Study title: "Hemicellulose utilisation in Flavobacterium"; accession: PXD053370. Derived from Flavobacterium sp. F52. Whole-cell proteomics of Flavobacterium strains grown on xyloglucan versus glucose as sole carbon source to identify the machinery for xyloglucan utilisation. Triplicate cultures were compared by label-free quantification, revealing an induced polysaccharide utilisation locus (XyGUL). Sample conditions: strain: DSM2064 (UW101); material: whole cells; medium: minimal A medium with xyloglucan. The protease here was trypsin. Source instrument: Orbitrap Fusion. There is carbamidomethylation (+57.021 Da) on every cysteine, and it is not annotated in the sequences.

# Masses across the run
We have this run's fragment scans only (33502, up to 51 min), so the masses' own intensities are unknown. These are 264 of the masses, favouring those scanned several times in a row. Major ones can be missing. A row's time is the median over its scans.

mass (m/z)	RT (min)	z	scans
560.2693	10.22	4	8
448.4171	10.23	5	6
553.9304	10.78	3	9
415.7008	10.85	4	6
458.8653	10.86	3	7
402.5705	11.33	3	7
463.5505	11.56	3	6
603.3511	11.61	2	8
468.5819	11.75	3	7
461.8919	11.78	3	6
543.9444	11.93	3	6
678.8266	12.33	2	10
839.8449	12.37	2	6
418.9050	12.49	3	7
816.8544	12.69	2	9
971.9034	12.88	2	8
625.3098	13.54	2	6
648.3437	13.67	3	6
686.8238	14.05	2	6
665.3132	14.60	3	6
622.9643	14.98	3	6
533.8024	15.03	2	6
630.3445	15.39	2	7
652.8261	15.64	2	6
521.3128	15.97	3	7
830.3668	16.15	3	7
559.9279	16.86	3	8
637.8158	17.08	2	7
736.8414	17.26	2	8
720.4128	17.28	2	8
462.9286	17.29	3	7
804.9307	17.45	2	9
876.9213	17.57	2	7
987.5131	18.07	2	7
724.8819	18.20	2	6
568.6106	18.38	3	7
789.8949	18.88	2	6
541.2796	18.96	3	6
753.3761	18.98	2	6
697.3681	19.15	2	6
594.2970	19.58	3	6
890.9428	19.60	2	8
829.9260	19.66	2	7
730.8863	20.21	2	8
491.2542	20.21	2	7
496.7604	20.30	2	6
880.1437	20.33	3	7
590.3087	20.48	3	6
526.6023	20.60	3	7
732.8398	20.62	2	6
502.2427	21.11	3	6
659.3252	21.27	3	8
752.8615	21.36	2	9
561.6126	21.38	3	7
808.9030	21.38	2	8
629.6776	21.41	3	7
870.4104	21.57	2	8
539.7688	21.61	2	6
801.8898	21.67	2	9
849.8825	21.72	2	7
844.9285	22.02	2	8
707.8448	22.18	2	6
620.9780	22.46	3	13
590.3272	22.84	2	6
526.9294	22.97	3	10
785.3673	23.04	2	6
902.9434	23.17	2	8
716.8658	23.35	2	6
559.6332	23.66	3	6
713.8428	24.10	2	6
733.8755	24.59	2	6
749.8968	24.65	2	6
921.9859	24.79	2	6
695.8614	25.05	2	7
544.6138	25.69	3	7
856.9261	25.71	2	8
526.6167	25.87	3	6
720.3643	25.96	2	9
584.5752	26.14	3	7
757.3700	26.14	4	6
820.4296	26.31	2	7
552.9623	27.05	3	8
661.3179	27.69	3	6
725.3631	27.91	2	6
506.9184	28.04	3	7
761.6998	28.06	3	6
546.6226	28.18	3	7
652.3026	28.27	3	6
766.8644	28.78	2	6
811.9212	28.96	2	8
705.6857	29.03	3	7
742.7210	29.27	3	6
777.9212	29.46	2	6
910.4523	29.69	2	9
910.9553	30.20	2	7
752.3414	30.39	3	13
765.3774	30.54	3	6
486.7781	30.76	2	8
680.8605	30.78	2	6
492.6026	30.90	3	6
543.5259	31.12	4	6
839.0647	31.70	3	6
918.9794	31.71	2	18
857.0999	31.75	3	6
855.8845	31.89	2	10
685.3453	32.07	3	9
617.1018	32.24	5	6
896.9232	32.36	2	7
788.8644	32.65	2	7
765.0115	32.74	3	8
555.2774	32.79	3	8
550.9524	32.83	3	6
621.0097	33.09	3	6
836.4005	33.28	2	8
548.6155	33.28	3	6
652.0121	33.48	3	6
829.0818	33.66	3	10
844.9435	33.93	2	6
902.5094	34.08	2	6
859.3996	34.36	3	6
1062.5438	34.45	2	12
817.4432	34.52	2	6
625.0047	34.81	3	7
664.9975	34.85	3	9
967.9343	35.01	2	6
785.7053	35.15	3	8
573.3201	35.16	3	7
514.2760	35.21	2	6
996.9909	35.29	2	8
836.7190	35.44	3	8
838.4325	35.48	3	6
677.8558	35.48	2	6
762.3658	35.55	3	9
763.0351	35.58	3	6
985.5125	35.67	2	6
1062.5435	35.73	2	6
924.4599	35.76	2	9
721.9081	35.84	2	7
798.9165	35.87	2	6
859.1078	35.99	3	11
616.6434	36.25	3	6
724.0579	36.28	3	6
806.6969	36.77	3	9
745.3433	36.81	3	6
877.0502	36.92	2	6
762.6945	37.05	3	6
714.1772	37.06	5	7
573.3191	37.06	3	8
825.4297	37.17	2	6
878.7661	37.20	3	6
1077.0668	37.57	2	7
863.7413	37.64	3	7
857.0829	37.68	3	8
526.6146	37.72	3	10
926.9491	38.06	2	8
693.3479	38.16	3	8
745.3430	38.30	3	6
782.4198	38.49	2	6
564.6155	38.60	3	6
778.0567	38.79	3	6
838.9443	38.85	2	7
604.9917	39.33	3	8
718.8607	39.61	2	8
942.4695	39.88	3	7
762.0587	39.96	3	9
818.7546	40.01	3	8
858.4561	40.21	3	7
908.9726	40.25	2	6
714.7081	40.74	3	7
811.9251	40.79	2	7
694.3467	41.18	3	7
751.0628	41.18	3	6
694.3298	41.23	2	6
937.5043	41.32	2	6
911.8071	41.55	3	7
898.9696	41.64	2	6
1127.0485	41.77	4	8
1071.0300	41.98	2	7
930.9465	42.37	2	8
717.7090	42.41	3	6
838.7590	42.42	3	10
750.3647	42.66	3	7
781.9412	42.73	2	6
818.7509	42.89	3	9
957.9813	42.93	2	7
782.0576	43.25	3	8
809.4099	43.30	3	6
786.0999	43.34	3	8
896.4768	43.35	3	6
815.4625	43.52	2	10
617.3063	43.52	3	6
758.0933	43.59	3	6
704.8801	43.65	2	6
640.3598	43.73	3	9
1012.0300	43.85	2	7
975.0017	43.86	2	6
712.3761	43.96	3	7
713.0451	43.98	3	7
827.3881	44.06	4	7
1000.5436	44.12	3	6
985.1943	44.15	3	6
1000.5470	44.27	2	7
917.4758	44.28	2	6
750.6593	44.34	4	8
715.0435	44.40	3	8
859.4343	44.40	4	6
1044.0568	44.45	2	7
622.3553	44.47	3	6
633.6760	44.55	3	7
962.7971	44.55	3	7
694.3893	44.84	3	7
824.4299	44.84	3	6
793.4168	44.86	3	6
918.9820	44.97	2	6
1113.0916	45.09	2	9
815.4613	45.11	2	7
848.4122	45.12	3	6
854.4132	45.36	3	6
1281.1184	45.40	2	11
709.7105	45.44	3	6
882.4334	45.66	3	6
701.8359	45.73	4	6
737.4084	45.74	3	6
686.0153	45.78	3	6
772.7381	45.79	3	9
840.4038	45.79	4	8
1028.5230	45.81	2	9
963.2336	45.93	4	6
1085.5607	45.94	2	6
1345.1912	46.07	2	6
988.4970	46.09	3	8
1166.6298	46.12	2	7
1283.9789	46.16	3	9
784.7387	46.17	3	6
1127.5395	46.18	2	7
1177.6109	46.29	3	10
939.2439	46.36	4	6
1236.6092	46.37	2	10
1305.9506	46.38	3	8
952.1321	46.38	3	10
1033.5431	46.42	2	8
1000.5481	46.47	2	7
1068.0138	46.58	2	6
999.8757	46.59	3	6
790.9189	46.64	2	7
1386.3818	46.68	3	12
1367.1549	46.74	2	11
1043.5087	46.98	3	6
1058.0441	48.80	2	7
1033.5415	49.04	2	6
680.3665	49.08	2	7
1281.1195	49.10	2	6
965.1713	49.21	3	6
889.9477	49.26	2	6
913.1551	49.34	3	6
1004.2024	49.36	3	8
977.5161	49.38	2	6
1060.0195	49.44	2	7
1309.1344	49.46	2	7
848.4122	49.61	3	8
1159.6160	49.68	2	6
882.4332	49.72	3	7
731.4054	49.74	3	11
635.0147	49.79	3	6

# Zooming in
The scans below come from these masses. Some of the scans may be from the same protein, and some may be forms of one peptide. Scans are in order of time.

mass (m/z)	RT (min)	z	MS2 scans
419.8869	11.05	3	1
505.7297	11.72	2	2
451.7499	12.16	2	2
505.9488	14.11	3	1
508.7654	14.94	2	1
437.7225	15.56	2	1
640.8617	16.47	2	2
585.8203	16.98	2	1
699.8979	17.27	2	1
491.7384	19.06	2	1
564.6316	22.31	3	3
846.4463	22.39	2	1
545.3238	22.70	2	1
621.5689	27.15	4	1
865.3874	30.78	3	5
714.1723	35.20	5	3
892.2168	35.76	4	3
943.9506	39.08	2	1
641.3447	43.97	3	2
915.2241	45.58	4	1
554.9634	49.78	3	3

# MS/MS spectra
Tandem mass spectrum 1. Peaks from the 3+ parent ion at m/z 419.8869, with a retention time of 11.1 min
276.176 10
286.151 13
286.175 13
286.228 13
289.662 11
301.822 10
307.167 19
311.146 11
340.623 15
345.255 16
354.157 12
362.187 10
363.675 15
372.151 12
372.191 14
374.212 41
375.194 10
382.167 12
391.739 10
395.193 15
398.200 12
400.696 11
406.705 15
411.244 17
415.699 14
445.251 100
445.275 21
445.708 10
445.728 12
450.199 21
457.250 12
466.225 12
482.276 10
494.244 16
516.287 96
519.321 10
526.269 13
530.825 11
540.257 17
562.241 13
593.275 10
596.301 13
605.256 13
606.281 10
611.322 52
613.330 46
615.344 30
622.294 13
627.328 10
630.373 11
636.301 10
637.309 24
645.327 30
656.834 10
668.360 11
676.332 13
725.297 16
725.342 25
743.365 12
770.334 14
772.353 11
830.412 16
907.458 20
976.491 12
Possible peptides: {"KIADANEAAAQR": 0.90}
Peak annotations: 374.212: y3; 445.251: y4; 516.287: y5; 645.327: y6; 830.412: y8; 613.330: b6; 307.167: b6++; 286.151: y2-NH3; 627.328: y6-H2O; 406.705: y8-H2O++; 596.301: b6-NH3; 725.342: b7-NH3; 398.200: b8-H2O++; 372.151: int(ADAN)

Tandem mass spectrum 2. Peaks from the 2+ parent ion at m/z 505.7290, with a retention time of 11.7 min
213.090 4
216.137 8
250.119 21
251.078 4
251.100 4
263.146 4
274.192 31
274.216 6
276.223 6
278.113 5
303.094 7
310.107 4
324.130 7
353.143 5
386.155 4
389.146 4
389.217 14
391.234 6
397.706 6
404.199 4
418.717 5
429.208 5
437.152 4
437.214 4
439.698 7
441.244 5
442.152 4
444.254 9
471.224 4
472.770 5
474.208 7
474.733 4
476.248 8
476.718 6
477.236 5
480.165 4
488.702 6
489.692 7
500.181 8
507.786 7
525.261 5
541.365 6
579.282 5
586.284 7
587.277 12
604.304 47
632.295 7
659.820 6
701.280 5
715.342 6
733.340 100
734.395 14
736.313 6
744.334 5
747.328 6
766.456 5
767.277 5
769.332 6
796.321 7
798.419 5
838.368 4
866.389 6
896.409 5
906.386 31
Possible peptides: {"NYEQSDVR": 0.99}
Source protein: Lipid kinase, YegS/Rv2252/BmrU family (SAMN02927916_4545, A0ABY0M3Z6, Flavobacterium anhuiense)
Peak annotations: 274.192: y2; 389.217: y3; 476.248: y4; 604.304: y5; 733.340: y6; 896.409: y7; 278.113: b2; 586.284: y5-H2O; 587.277: y5-NH3; 715.342: y6-H2O; 439.698: y7-H2O++; 389.146: b3-H2O; 250.119: a2

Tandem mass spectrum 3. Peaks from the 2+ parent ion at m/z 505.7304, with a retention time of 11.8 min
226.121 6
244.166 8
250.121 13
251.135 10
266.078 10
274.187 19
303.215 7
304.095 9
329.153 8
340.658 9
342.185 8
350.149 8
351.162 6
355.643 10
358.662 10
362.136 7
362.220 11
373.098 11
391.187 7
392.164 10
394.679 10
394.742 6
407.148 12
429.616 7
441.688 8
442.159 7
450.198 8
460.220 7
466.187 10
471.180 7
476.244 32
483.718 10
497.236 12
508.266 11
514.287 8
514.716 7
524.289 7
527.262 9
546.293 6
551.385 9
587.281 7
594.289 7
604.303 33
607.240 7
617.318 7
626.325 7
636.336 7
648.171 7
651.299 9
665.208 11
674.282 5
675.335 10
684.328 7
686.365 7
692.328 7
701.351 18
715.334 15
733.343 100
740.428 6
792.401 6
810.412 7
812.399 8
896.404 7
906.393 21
Same precursor as scan 2 and at about the same time. The peaks in common include that scan's y2, y4, y5, y6 and y7.
Possible peptides: {"NYEQSDVR": 0.99}
Source protein: Lipid kinase, YegS/Rv2252/BmrU family (SAMN02927916_4545, A0ABY0M3Z6, Flavobacterium anhuiense)
Peak annotations: 274.187: y2; 476.244: y4; 604.303: y5; 733.343: y6; 896.404: y7; 407.148: b3; 587.281: y5-NH3; 715.334: y6-H2O; 358.662: y6-NH3++; 250.121: a2

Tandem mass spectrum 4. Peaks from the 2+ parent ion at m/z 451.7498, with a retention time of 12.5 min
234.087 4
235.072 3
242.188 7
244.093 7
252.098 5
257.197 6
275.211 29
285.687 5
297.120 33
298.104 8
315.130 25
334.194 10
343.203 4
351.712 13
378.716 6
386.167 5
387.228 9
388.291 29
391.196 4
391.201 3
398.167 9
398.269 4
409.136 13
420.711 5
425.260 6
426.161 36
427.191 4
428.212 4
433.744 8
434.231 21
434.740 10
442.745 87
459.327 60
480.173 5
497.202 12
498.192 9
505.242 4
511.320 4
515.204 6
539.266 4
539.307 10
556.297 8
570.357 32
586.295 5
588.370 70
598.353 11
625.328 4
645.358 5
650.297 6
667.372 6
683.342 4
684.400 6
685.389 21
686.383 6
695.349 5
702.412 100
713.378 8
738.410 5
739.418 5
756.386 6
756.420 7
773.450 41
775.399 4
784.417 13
Possible peptides: {"EANEALKK": 0.99}
Source protein: Small ribosomal subunit protein uS2 (rpsB, A0A1G5AM34, Flavobacterium anhuiense)
Peak annotations: 275.211: y2; 388.291: y3; 459.327: y4; 588.370: y5; 702.412: y6; 351.712: y6++; 773.450: y7; 387.228: y7++; 315.130: b3; 515.204: b5; 756.386: b7; 257.197: y2-H2O; 570.357: y5-H2O; 285.687: y5-H2O++; 684.400: y6-H2O; 685.389: y6-NH3; 756.420: y7-NH3; 378.716: y7-NH3++; 297.120: b3-H2O; 298.104: b3-NH3; 426.161: b4-H2O; 497.202: b5-H2O; 442.745: p-H2O++; 242.188: int(LK); 244.093: int(NE); 386.167: int(ANEA); 428.212: int(NEAL)

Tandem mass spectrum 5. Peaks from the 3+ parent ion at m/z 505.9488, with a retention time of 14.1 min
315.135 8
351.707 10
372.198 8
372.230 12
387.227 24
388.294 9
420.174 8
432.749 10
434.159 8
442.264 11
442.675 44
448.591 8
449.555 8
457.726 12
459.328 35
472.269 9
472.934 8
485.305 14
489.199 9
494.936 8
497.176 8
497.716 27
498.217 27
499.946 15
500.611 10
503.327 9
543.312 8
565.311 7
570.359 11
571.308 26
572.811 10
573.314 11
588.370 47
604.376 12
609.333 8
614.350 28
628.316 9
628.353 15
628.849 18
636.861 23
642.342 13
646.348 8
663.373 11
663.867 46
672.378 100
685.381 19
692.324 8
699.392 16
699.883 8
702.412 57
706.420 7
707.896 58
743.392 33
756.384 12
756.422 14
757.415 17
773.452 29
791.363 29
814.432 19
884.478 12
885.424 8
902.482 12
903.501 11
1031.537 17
Compared with scan 4, the neutral mass is about 613.34 Da heavier. Shared peaks include scan 4's y3, y4, y5, y6, y6++, y7 and y7++.
Possible peptides: {"TAAKIEEANEALKK": 0.99}
Source protein: Small ribosomal subunit protein uS2 (rpsB, A0A1G5AM34, Flavobacterium anhuiense)
Peak annotations: 388.294: y3; 459.328: y4; 588.370: y5; 702.412: y6; 351.707: y6++; 773.452: y7; 387.227: y7++; 902.482: y8; 1031.537: y9; 572.811: y10++; 636.861: y11++; 672.378: y12++; 448.591: y12+++; 707.896: y13++; 472.269: y13+++; 372.230: b4; 485.305: b5; 614.350: b6; 743.392: b7; 372.198: b7++; 814.432: b8; 685.381: b13++; 570.359: y5-H2O; 756.422: y7-NH3; 884.478: y8-H2O; 628.353: y11-NH3++; 663.373: y12-H2O++; 663.867: y12-NH3++; 699.392: y13-NH3++; 499.946: p-H2O+++; 442.264: int(AKIE); 573.314: y10++ 13C; 628.849: y11-NH3++ 13C

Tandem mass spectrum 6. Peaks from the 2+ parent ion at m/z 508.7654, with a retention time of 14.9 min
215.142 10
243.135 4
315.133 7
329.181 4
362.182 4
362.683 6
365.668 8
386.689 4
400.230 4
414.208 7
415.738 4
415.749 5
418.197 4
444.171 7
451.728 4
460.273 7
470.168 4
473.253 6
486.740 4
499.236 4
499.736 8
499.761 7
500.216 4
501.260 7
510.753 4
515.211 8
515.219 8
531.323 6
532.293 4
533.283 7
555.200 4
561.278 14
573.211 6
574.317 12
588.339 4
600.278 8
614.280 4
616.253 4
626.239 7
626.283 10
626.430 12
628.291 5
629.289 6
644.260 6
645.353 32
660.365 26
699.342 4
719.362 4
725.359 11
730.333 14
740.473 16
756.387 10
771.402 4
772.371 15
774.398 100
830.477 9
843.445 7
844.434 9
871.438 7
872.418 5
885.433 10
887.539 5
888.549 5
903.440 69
Possible peptides: {"IEEANEALK": 0.99}
Source protein: Small ribosomal subunit protein uS2 (rpsB, A0A1G5AM34, Flavobacterium anhuiense)
Peak annotations: 460.273: y4; 574.317: y5; 645.353: y6; 774.398: y7; 903.440: y8; 243.135: b2; 756.387: y7-H2O; 885.433: y8-H2O; 215.142: a2; 499.761: p-H2O++; 444.171: int(EEAN)

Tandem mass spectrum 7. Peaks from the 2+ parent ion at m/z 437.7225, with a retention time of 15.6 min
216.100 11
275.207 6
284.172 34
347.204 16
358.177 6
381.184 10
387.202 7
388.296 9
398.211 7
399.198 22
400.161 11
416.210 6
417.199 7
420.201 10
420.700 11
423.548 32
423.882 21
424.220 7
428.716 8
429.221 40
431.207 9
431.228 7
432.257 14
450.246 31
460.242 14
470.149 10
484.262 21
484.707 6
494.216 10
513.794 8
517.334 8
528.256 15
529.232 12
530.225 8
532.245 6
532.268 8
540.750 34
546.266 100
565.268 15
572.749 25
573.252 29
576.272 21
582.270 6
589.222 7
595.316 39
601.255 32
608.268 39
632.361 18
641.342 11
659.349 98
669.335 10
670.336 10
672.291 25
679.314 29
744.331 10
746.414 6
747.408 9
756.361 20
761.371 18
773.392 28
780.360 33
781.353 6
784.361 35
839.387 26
Possible peptides: {"TNIFDHK": 0.99}
Peak annotations: 284.172: y2; 399.198: y3; 546.266: y4; 659.349: y5; 773.392: y6; 387.202: y6++; 216.100: b2; 381.184: y3-H2O; 528.256: y4-H2O; 641.342: y5-H2O; 756.361: y6-NH3; 428.716: p-H2O++; 400.161: int(FDH)

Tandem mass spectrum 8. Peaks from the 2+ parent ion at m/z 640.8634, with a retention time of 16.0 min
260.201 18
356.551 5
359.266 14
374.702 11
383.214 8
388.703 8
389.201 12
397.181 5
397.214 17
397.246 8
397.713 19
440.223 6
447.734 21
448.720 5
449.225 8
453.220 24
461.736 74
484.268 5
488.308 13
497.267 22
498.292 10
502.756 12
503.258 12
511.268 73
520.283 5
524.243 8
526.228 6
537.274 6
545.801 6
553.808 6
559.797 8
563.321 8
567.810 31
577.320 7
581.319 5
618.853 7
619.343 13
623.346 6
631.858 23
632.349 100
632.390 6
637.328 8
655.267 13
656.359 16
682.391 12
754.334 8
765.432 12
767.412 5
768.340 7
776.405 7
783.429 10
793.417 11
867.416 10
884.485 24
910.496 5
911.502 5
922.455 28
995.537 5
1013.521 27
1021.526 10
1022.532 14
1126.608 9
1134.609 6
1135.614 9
Possible peptides: no reliable match

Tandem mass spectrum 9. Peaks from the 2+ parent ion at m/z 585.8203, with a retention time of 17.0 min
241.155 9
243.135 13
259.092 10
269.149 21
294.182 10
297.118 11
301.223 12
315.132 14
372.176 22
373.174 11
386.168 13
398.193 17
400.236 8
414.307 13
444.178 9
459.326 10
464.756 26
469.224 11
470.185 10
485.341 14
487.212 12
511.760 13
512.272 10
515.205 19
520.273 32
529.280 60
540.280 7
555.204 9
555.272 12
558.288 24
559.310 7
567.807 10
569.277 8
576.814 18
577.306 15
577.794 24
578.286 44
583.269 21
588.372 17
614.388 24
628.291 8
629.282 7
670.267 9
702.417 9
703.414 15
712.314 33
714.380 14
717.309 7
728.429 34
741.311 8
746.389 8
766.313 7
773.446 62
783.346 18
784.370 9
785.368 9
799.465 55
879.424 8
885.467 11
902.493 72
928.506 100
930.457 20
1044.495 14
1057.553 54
Possible peptides: not identified

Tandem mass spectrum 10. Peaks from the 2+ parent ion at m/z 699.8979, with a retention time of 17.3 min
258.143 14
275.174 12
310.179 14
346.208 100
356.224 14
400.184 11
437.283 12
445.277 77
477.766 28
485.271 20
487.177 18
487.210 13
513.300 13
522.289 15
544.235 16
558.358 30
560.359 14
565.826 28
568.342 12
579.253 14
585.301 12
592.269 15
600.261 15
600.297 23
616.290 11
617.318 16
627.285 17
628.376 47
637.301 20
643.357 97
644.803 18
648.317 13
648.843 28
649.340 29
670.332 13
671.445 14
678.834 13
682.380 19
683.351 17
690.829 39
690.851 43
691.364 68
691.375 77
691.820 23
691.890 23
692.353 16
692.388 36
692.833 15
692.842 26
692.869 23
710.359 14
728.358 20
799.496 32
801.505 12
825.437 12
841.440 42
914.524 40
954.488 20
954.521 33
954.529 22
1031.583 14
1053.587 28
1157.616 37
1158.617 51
Possible peptides: {"LKNEDQIIVAQK": 0.99}
Peak annotations: 275.174: y2; 346.208: y3; 445.277: y4; 558.358: y5; 671.445: y6; 799.496: y7; 914.524: y8; 522.289: y9++; 1157.616: y10; 643.357: y11++; 356.224: b3; 485.271: b4; 600.297: b5; 728.358: b6; 841.440: b7; 954.529: b8; 477.766: b8++; 1053.587: b9; 258.143: y2-NH3; 487.177: int(NEDQ); 1158.617: y10 13C

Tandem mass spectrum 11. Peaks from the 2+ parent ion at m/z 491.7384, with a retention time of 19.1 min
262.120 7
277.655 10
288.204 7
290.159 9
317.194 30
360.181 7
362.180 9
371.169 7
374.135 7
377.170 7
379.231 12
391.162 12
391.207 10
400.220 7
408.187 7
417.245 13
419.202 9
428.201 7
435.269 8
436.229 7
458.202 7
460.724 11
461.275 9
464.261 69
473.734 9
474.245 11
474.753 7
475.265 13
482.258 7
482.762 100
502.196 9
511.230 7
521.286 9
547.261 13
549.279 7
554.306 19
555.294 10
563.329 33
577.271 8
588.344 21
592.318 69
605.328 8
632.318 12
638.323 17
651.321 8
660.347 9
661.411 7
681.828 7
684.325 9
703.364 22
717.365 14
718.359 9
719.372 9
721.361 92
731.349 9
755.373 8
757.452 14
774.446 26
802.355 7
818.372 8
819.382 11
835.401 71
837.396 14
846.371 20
Possible peptides: {"FNEQFAAR": 0.99}
Peak annotations: 317.194: y3; 464.261: y4; 592.318: y5; 721.361: y6; 835.401: y7; 262.120: b2; 391.162: b3; 703.364: y6-H2O; 818.372: y7-NH3; 374.135: b3-NH3; 502.196: b4-NH3

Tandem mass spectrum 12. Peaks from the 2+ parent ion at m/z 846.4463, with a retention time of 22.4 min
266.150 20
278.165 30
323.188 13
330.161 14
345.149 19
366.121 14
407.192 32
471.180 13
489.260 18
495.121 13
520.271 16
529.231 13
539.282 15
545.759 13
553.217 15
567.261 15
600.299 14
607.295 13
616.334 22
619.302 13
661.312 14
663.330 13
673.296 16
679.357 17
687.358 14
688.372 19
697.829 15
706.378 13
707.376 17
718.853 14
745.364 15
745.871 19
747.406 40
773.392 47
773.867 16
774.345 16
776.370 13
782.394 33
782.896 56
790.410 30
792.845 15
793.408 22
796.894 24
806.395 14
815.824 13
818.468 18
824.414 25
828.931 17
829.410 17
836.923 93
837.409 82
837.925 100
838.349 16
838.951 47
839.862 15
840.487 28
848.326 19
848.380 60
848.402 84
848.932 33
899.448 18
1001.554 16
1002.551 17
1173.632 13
Possible peptides: {"KKEETAEAVSVIEMK": 0.99}
Peak annotations: 407.192: y3; 520.271: y4; 706.378: y6; 782.394: y14++; 616.334: b5; 687.358: b6; 773.392: b14++; 688.372: y6-H2O; 773.867: y14-NH3++; 837.925: p-NH3++; 782.896: y14++ 13C

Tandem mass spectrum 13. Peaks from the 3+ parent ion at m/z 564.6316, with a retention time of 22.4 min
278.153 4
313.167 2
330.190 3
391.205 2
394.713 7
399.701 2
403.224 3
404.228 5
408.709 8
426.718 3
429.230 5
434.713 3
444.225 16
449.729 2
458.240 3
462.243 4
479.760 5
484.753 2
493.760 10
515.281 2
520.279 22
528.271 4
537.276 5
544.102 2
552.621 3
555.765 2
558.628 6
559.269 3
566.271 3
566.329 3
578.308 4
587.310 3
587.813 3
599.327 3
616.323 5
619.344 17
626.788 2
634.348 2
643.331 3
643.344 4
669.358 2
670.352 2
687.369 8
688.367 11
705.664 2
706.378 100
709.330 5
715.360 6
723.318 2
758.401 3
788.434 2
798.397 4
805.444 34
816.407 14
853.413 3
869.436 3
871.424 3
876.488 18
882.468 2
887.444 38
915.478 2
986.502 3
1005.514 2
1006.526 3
Same neutral mass as scan 12, in a different charge state and at about the same time. Recurring here: scan 12's b5, b6, y4 and y6.
Possible peptides: {"KKEETAEAVSVIEMK": 0.99}
Peak annotations: 278.153: y2; 520.279: y4; 619.344: y5; 706.378: y6; 805.444: y7; 403.224: y7++; 876.488: y8; 1005.514: y9; 515.281: b4; 616.323: b5; 687.369: b6; 816.407: b7; 408.709: b7++; 887.444: b8; 444.225: b8++; 986.502: b9; 493.760: b9++; 537.276: b10++; 643.344: b12++; 688.367: y6-H2O; 788.434: y7-NH3; 394.713: y7-NH3++; 669.358: b6-H2O; 798.397: b7-H2O; 399.701: b7-H2O++; 869.436: b8-H2O; 484.753: b9-H2O++; 528.271: b10-H2O++; 578.308: b11-NH3++; 634.348: b12-H2O++; 558.628: p-H2O+++; 429.230: int(SVIE)

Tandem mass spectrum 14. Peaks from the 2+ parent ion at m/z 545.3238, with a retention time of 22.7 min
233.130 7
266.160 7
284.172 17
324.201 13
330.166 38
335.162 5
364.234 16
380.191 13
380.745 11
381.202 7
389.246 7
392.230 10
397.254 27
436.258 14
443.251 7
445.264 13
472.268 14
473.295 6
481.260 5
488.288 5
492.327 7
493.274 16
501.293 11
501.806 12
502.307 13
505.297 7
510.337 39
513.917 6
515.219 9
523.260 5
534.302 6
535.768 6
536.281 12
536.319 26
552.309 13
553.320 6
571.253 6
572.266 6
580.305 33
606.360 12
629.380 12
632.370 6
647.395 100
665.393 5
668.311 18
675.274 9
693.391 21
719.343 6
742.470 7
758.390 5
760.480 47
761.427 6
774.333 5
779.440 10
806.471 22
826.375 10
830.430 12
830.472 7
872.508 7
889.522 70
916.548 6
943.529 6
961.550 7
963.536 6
Possible peptides: {"SLEIHILHK": 0.99}
Source protein: Lipid kinase, YegS/Rv2252/BmrU family (SAMN02927916_4545, A0ABY0M3Z6, Flavobacterium anhuiense)
Peak annotations: 284.172: y2; 397.254: y3; 510.337: y4; 647.395: y5; 324.201: y5++; 760.480: y6; 380.745: y6++; 889.522: y7; 445.264: y7++; 501.806: y8++; 330.166: b3; 443.251: b4; 580.305: b5; 693.391: b6; 806.471: b7; 943.529: b8; 472.268: b8++; 266.160: y2-H2O; 492.327: y4-H2O; 436.258: y7-H2O++; 552.309: a5; 665.393: a6; 536.319: p-H2O++; 364.234: int(IHI); 380.191: int(EIH); 493.274: int(LEIH); 501.293: int(HILH); 502.307: y8++ 13C

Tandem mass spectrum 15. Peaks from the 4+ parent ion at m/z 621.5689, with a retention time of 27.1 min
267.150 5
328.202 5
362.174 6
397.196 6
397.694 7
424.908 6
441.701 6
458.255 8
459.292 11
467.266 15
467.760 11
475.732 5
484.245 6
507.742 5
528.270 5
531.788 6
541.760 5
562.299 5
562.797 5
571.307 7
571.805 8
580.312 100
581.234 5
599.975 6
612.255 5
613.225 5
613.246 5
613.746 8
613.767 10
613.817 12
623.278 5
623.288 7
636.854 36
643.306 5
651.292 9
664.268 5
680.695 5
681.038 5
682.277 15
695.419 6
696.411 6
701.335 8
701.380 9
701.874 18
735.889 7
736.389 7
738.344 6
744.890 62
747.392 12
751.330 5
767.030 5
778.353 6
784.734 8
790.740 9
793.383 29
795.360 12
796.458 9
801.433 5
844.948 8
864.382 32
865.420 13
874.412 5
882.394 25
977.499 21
Possible peptides: {"GGEEAHTLSISELPEHTHVLQAK": 0.99}
Peak annotations: 459.292: y4; 695.419: y6; 796.458: y7; 467.266: y8++; 531.788: y9++; 580.312: y10++; 636.854: y11++; 424.908: y11+++; 701.380: y12++; 744.890: y13++; 801.433: y14++; 844.948: y15++; 680.695: y18+++; 747.392: y20+++; 581.234: b6; 682.277: b7; 795.360: b8; 882.394: b9; 441.701: b9++; 541.760: b11++; 458.255: y8-H2O++; 571.307: y10-H2O++; 571.805: y10-NH3++; 735.889: y13-H2O++; 736.389: y13-NH3++; 664.268: b7-H2O; 864.382: b9-H2O; 701.335: int(PEHTHV)

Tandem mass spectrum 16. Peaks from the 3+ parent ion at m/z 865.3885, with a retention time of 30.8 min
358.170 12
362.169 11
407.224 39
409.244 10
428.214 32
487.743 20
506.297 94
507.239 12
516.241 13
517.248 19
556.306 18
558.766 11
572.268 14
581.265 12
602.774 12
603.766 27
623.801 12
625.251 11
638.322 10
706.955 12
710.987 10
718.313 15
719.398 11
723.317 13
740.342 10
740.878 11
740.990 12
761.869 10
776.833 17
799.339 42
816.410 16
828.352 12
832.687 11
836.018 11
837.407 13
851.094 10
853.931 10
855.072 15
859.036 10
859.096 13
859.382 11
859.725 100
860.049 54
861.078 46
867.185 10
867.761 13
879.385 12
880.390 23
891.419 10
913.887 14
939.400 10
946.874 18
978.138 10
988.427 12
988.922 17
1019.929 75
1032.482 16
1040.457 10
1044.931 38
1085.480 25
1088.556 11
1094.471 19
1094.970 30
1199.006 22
Possible peptides: {"VVNDKPDFECMVEGHTDDVPYK": 0.90}
Peak annotations: 407.224: y3; 506.297: y4; 837.407: y7; 516.241: y9++; 913.887: y15++; 1019.929: y17++; 799.339: y20+++; 428.214: b4; 556.306: b5; 602.774: b10++; 879.385: b15++; 1044.931: b18++; 1094.471: b19++; 507.239: y9-H2O++; 1085.480: b19-H2O++; 859.382: p-H2O+++; 859.725: p-NH3+++; 358.170: int(NDK); 1094.970: b19++ 13C

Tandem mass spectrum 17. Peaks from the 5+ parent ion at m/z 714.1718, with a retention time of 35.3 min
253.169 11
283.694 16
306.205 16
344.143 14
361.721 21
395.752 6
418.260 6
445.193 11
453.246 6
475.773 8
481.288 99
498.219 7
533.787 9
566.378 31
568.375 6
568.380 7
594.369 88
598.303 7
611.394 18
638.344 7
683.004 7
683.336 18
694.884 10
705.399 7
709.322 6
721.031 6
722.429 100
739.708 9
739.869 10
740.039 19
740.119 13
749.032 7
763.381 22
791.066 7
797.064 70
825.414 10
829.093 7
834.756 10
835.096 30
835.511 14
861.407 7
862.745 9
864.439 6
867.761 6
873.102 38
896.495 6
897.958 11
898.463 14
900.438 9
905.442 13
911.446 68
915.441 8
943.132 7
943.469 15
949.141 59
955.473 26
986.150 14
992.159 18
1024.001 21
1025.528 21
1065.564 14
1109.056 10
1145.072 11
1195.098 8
Possible peptides: {"IRPNIQLDDITAGIHN[Deamidated]NYELHLEQVEQHKK": 0.80, "IRPNIQLDDITAGIHNN[Deamidated]YELHLEQVEQHKK": 0.15}
Same sequence; the site is what is uncertain.
Peak annotations, taking the likeliest candidate: 896.495: y7; 1025.528: y8; 638.344: y10++; 694.884: y11++; 897.958: y14++; 955.473: y15++; 1024.001: y16++; 683.004: y16+++; 1109.056: y18++; 739.708: y18+++; 763.381: y19+++; 1195.098: y20++; 797.064: y20+++; 834.756: y21+++; 873.102: y22+++; 911.446: y23+++; 949.141: y24+++; 481.288: b4; 594.369: b5; 722.429: b6; 361.721: b6++; 835.511: b7; 418.260: b7++; 475.773: b8++; 1065.564: b9; 253.169: b2-NH3; 705.399: b6-NH3; 566.378: a5; 344.143: int(LDD); 445.193: int(DDIT); 453.246: int(PNIQ); 740.039: y18+++ 13C; 898.463: y14++ 13C

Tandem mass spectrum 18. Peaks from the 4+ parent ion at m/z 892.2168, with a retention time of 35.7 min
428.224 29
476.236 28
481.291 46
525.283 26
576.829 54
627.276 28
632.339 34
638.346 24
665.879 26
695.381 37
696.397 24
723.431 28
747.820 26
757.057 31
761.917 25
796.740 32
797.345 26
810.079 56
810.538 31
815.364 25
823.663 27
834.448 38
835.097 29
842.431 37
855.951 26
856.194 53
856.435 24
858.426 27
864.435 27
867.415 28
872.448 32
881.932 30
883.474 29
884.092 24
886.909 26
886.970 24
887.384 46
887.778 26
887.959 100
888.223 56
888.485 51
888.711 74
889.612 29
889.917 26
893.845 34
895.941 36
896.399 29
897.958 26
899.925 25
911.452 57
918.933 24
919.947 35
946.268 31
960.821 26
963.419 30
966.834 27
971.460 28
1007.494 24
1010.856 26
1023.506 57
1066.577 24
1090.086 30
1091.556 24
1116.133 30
Possible peptides: {"IRPNIQLDDITAGIHNNYELHLEQVEQHKK": 0.60, "none of these": 0.40}
Peak annotations: 638.346: y10++; 897.958: y14++; 1023.506: y16++; 796.740: y20+++; 834.448: y21+++; 481.291: b4; 810.079: b21+++; 695.381: b13-H2O++; 887.959: p-NH3++++

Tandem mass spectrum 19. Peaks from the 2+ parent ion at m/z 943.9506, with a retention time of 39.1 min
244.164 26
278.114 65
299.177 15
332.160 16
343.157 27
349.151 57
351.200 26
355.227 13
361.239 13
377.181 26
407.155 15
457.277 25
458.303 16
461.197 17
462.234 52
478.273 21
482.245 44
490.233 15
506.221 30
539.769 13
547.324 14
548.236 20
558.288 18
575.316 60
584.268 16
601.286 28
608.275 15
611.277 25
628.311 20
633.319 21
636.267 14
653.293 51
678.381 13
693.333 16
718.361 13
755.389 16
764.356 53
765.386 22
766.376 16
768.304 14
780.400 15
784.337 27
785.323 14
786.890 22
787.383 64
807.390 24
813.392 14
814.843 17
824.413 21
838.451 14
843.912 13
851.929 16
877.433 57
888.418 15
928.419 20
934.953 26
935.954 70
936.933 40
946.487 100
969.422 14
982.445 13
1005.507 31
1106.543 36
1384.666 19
Possible peptides: {"YGQLLTDNEEIEMGFK": 0.90}
Peak annotations: 351.200: y3; 482.245: y4; 611.277: y5; 982.445: y8; 349.151: b3; 462.234: b4; 575.316: b5; 558.288: b5-NH3; 888.418: b8-NH3; 547.324: a5; 934.953: p-H2O++

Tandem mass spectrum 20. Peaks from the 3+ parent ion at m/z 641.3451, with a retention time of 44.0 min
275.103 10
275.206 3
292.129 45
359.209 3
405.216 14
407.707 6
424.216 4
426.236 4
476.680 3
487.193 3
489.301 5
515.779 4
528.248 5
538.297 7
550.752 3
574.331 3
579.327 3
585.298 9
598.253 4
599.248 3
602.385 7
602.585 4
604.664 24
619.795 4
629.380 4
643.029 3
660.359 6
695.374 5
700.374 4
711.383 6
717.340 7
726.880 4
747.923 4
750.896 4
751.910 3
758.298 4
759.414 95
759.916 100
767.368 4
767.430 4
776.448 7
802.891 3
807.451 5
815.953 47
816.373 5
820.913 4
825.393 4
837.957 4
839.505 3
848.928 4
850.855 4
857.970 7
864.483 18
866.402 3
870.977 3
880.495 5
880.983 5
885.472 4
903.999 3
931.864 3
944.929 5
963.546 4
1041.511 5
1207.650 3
Possible peptides: {"YQIPTLNEVFDLVDKK": 0.99}
Source protein: Glycerophosphoryl diester phosphodiesterase (NU08_0999, A0A444W370, Flavobacterium anhuiense)
Peak annotations: 275.206: y2; 489.301: y4; 602.385: y5; 359.209: y6++; 864.483: y7; 963.546: y8; 660.359: y11++; 759.414: y13++; 815.953: y14++; 292.129: b2; 405.216: b3; 750.896: y13-NH3++; 870.977: y15-H2O++; 275.103: b2-NH3; 585.298: b5-H2O; 426.236: int(PTLN); 759.916: y13++ 13C

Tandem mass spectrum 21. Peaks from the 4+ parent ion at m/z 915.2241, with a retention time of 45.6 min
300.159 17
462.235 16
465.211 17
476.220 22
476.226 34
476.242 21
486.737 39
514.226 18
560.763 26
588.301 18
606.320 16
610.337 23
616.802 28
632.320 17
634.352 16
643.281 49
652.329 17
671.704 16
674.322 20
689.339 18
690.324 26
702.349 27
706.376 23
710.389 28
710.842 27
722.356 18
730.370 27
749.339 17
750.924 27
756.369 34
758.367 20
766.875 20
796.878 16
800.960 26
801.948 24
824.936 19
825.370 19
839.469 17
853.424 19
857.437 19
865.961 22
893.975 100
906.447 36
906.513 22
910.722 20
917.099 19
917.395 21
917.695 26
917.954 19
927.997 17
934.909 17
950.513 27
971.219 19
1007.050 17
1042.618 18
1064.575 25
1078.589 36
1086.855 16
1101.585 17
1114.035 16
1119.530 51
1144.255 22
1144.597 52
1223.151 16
Possible peptides: {"NIPVYDIETTAEIADLLGETNSQKPISFLNVPR": 0.60, "none of these": 0.40}
Peak annotations: 1042.618: y9; 893.975: y16++; 950.513: y17++; 1007.050: y18++; 671.704: y18+++; 1064.575: y19++; 1144.255: y31+++; 702.349: b6; 910.722: p-H2O++++; 1144.597: y31+++ 13C

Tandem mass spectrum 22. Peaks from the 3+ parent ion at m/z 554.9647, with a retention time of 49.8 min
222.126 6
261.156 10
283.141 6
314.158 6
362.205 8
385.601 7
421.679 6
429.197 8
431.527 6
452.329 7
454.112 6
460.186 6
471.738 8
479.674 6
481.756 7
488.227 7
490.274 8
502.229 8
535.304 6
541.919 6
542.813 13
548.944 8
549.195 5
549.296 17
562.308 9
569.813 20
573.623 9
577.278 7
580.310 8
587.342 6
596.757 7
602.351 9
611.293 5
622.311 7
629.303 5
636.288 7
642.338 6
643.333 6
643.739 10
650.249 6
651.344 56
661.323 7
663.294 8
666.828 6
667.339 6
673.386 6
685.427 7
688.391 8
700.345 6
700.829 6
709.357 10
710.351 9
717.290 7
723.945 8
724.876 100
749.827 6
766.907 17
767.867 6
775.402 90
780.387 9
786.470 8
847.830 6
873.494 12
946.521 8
Possible peptides: {"ITFYGHASLAIEVGGK": 0.99}
Peak annotations: 261.156: y3; 602.351: y6; 673.386: y7; 786.470: y8; 873.494: y9; 569.813: y12++; 651.344: y13++; 724.876: y14++; 775.402: y15++; 362.205: b3; 642.338: y13-H2O++; 643.333: b12-H2O++; 549.296: p-NH3+++

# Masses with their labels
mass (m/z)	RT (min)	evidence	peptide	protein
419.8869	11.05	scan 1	KIADANEAAAQR	-
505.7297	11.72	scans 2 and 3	NYEQSDVR	Lipid kinase, YegS/Rv2252/BmrU family (A0ABY0M3Z6)
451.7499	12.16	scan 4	EANEALKK	rpsB
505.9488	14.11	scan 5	TAAKIEEANEALKK	rpsB
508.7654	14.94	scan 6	IEEANEALK	rpsB
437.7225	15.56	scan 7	TNIFDHK	-
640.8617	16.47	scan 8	not assigned	-
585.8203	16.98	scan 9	not assigned	-
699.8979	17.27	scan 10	LKNEDQIIVAQK	-
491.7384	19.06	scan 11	FNEQFAAR	-
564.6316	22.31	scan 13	KKEETAEAVSVIEMK	-
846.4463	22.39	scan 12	KKEETAEAVSVIEMK	-
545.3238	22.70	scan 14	SLEIHILHK	Lipid kinase, YegS/Rv2252/BmrU family (A0ABY0M3Z6)
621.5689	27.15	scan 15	GGEEAHTLSISELPEHTHVLQAK	-
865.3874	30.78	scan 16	VVNDKPDFECMVEGHTDDVPYK	-
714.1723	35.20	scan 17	IRPNIQLDDITAGIHN[Deamidated]NYELHLEQVEQHKK (site uncertain)	-
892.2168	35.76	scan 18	IRPNIQLDDITAGIHNNYELHLEQVEQHKK (uncertain)	-
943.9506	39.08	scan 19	YGQLLTDNEEIEMGFK	-
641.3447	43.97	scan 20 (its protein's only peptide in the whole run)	YQIPTLNEVFDLVDKK	Glycerophosphoryl diester phosphodiesterase (A0A444W370) (rests on one peptide)
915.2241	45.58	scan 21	NIPVYDIETTAEIADLLGETNSQKPISFLNVPR (uncertain)	-
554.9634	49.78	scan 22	ITFYGHASLAIEVGGK	-

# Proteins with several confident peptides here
- Scans 2, 3 and 14: 2 peptides of Lipid kinase, YegS/Rv2252/BmrU family (SAMN02927916_4545, A0ABY0M3Z6, Flavobacterium anhuiense). These scans cover residues 146-153 and 274-282 of its 289 residues.
- Scans 4, 5 and 6: 3 peptides of Small ribosomal subunit protein uS2 (rpsB, A0A1G5AM34, Flavobacterium anhuiense). These scans cover residues 47-60 of its 256 residues.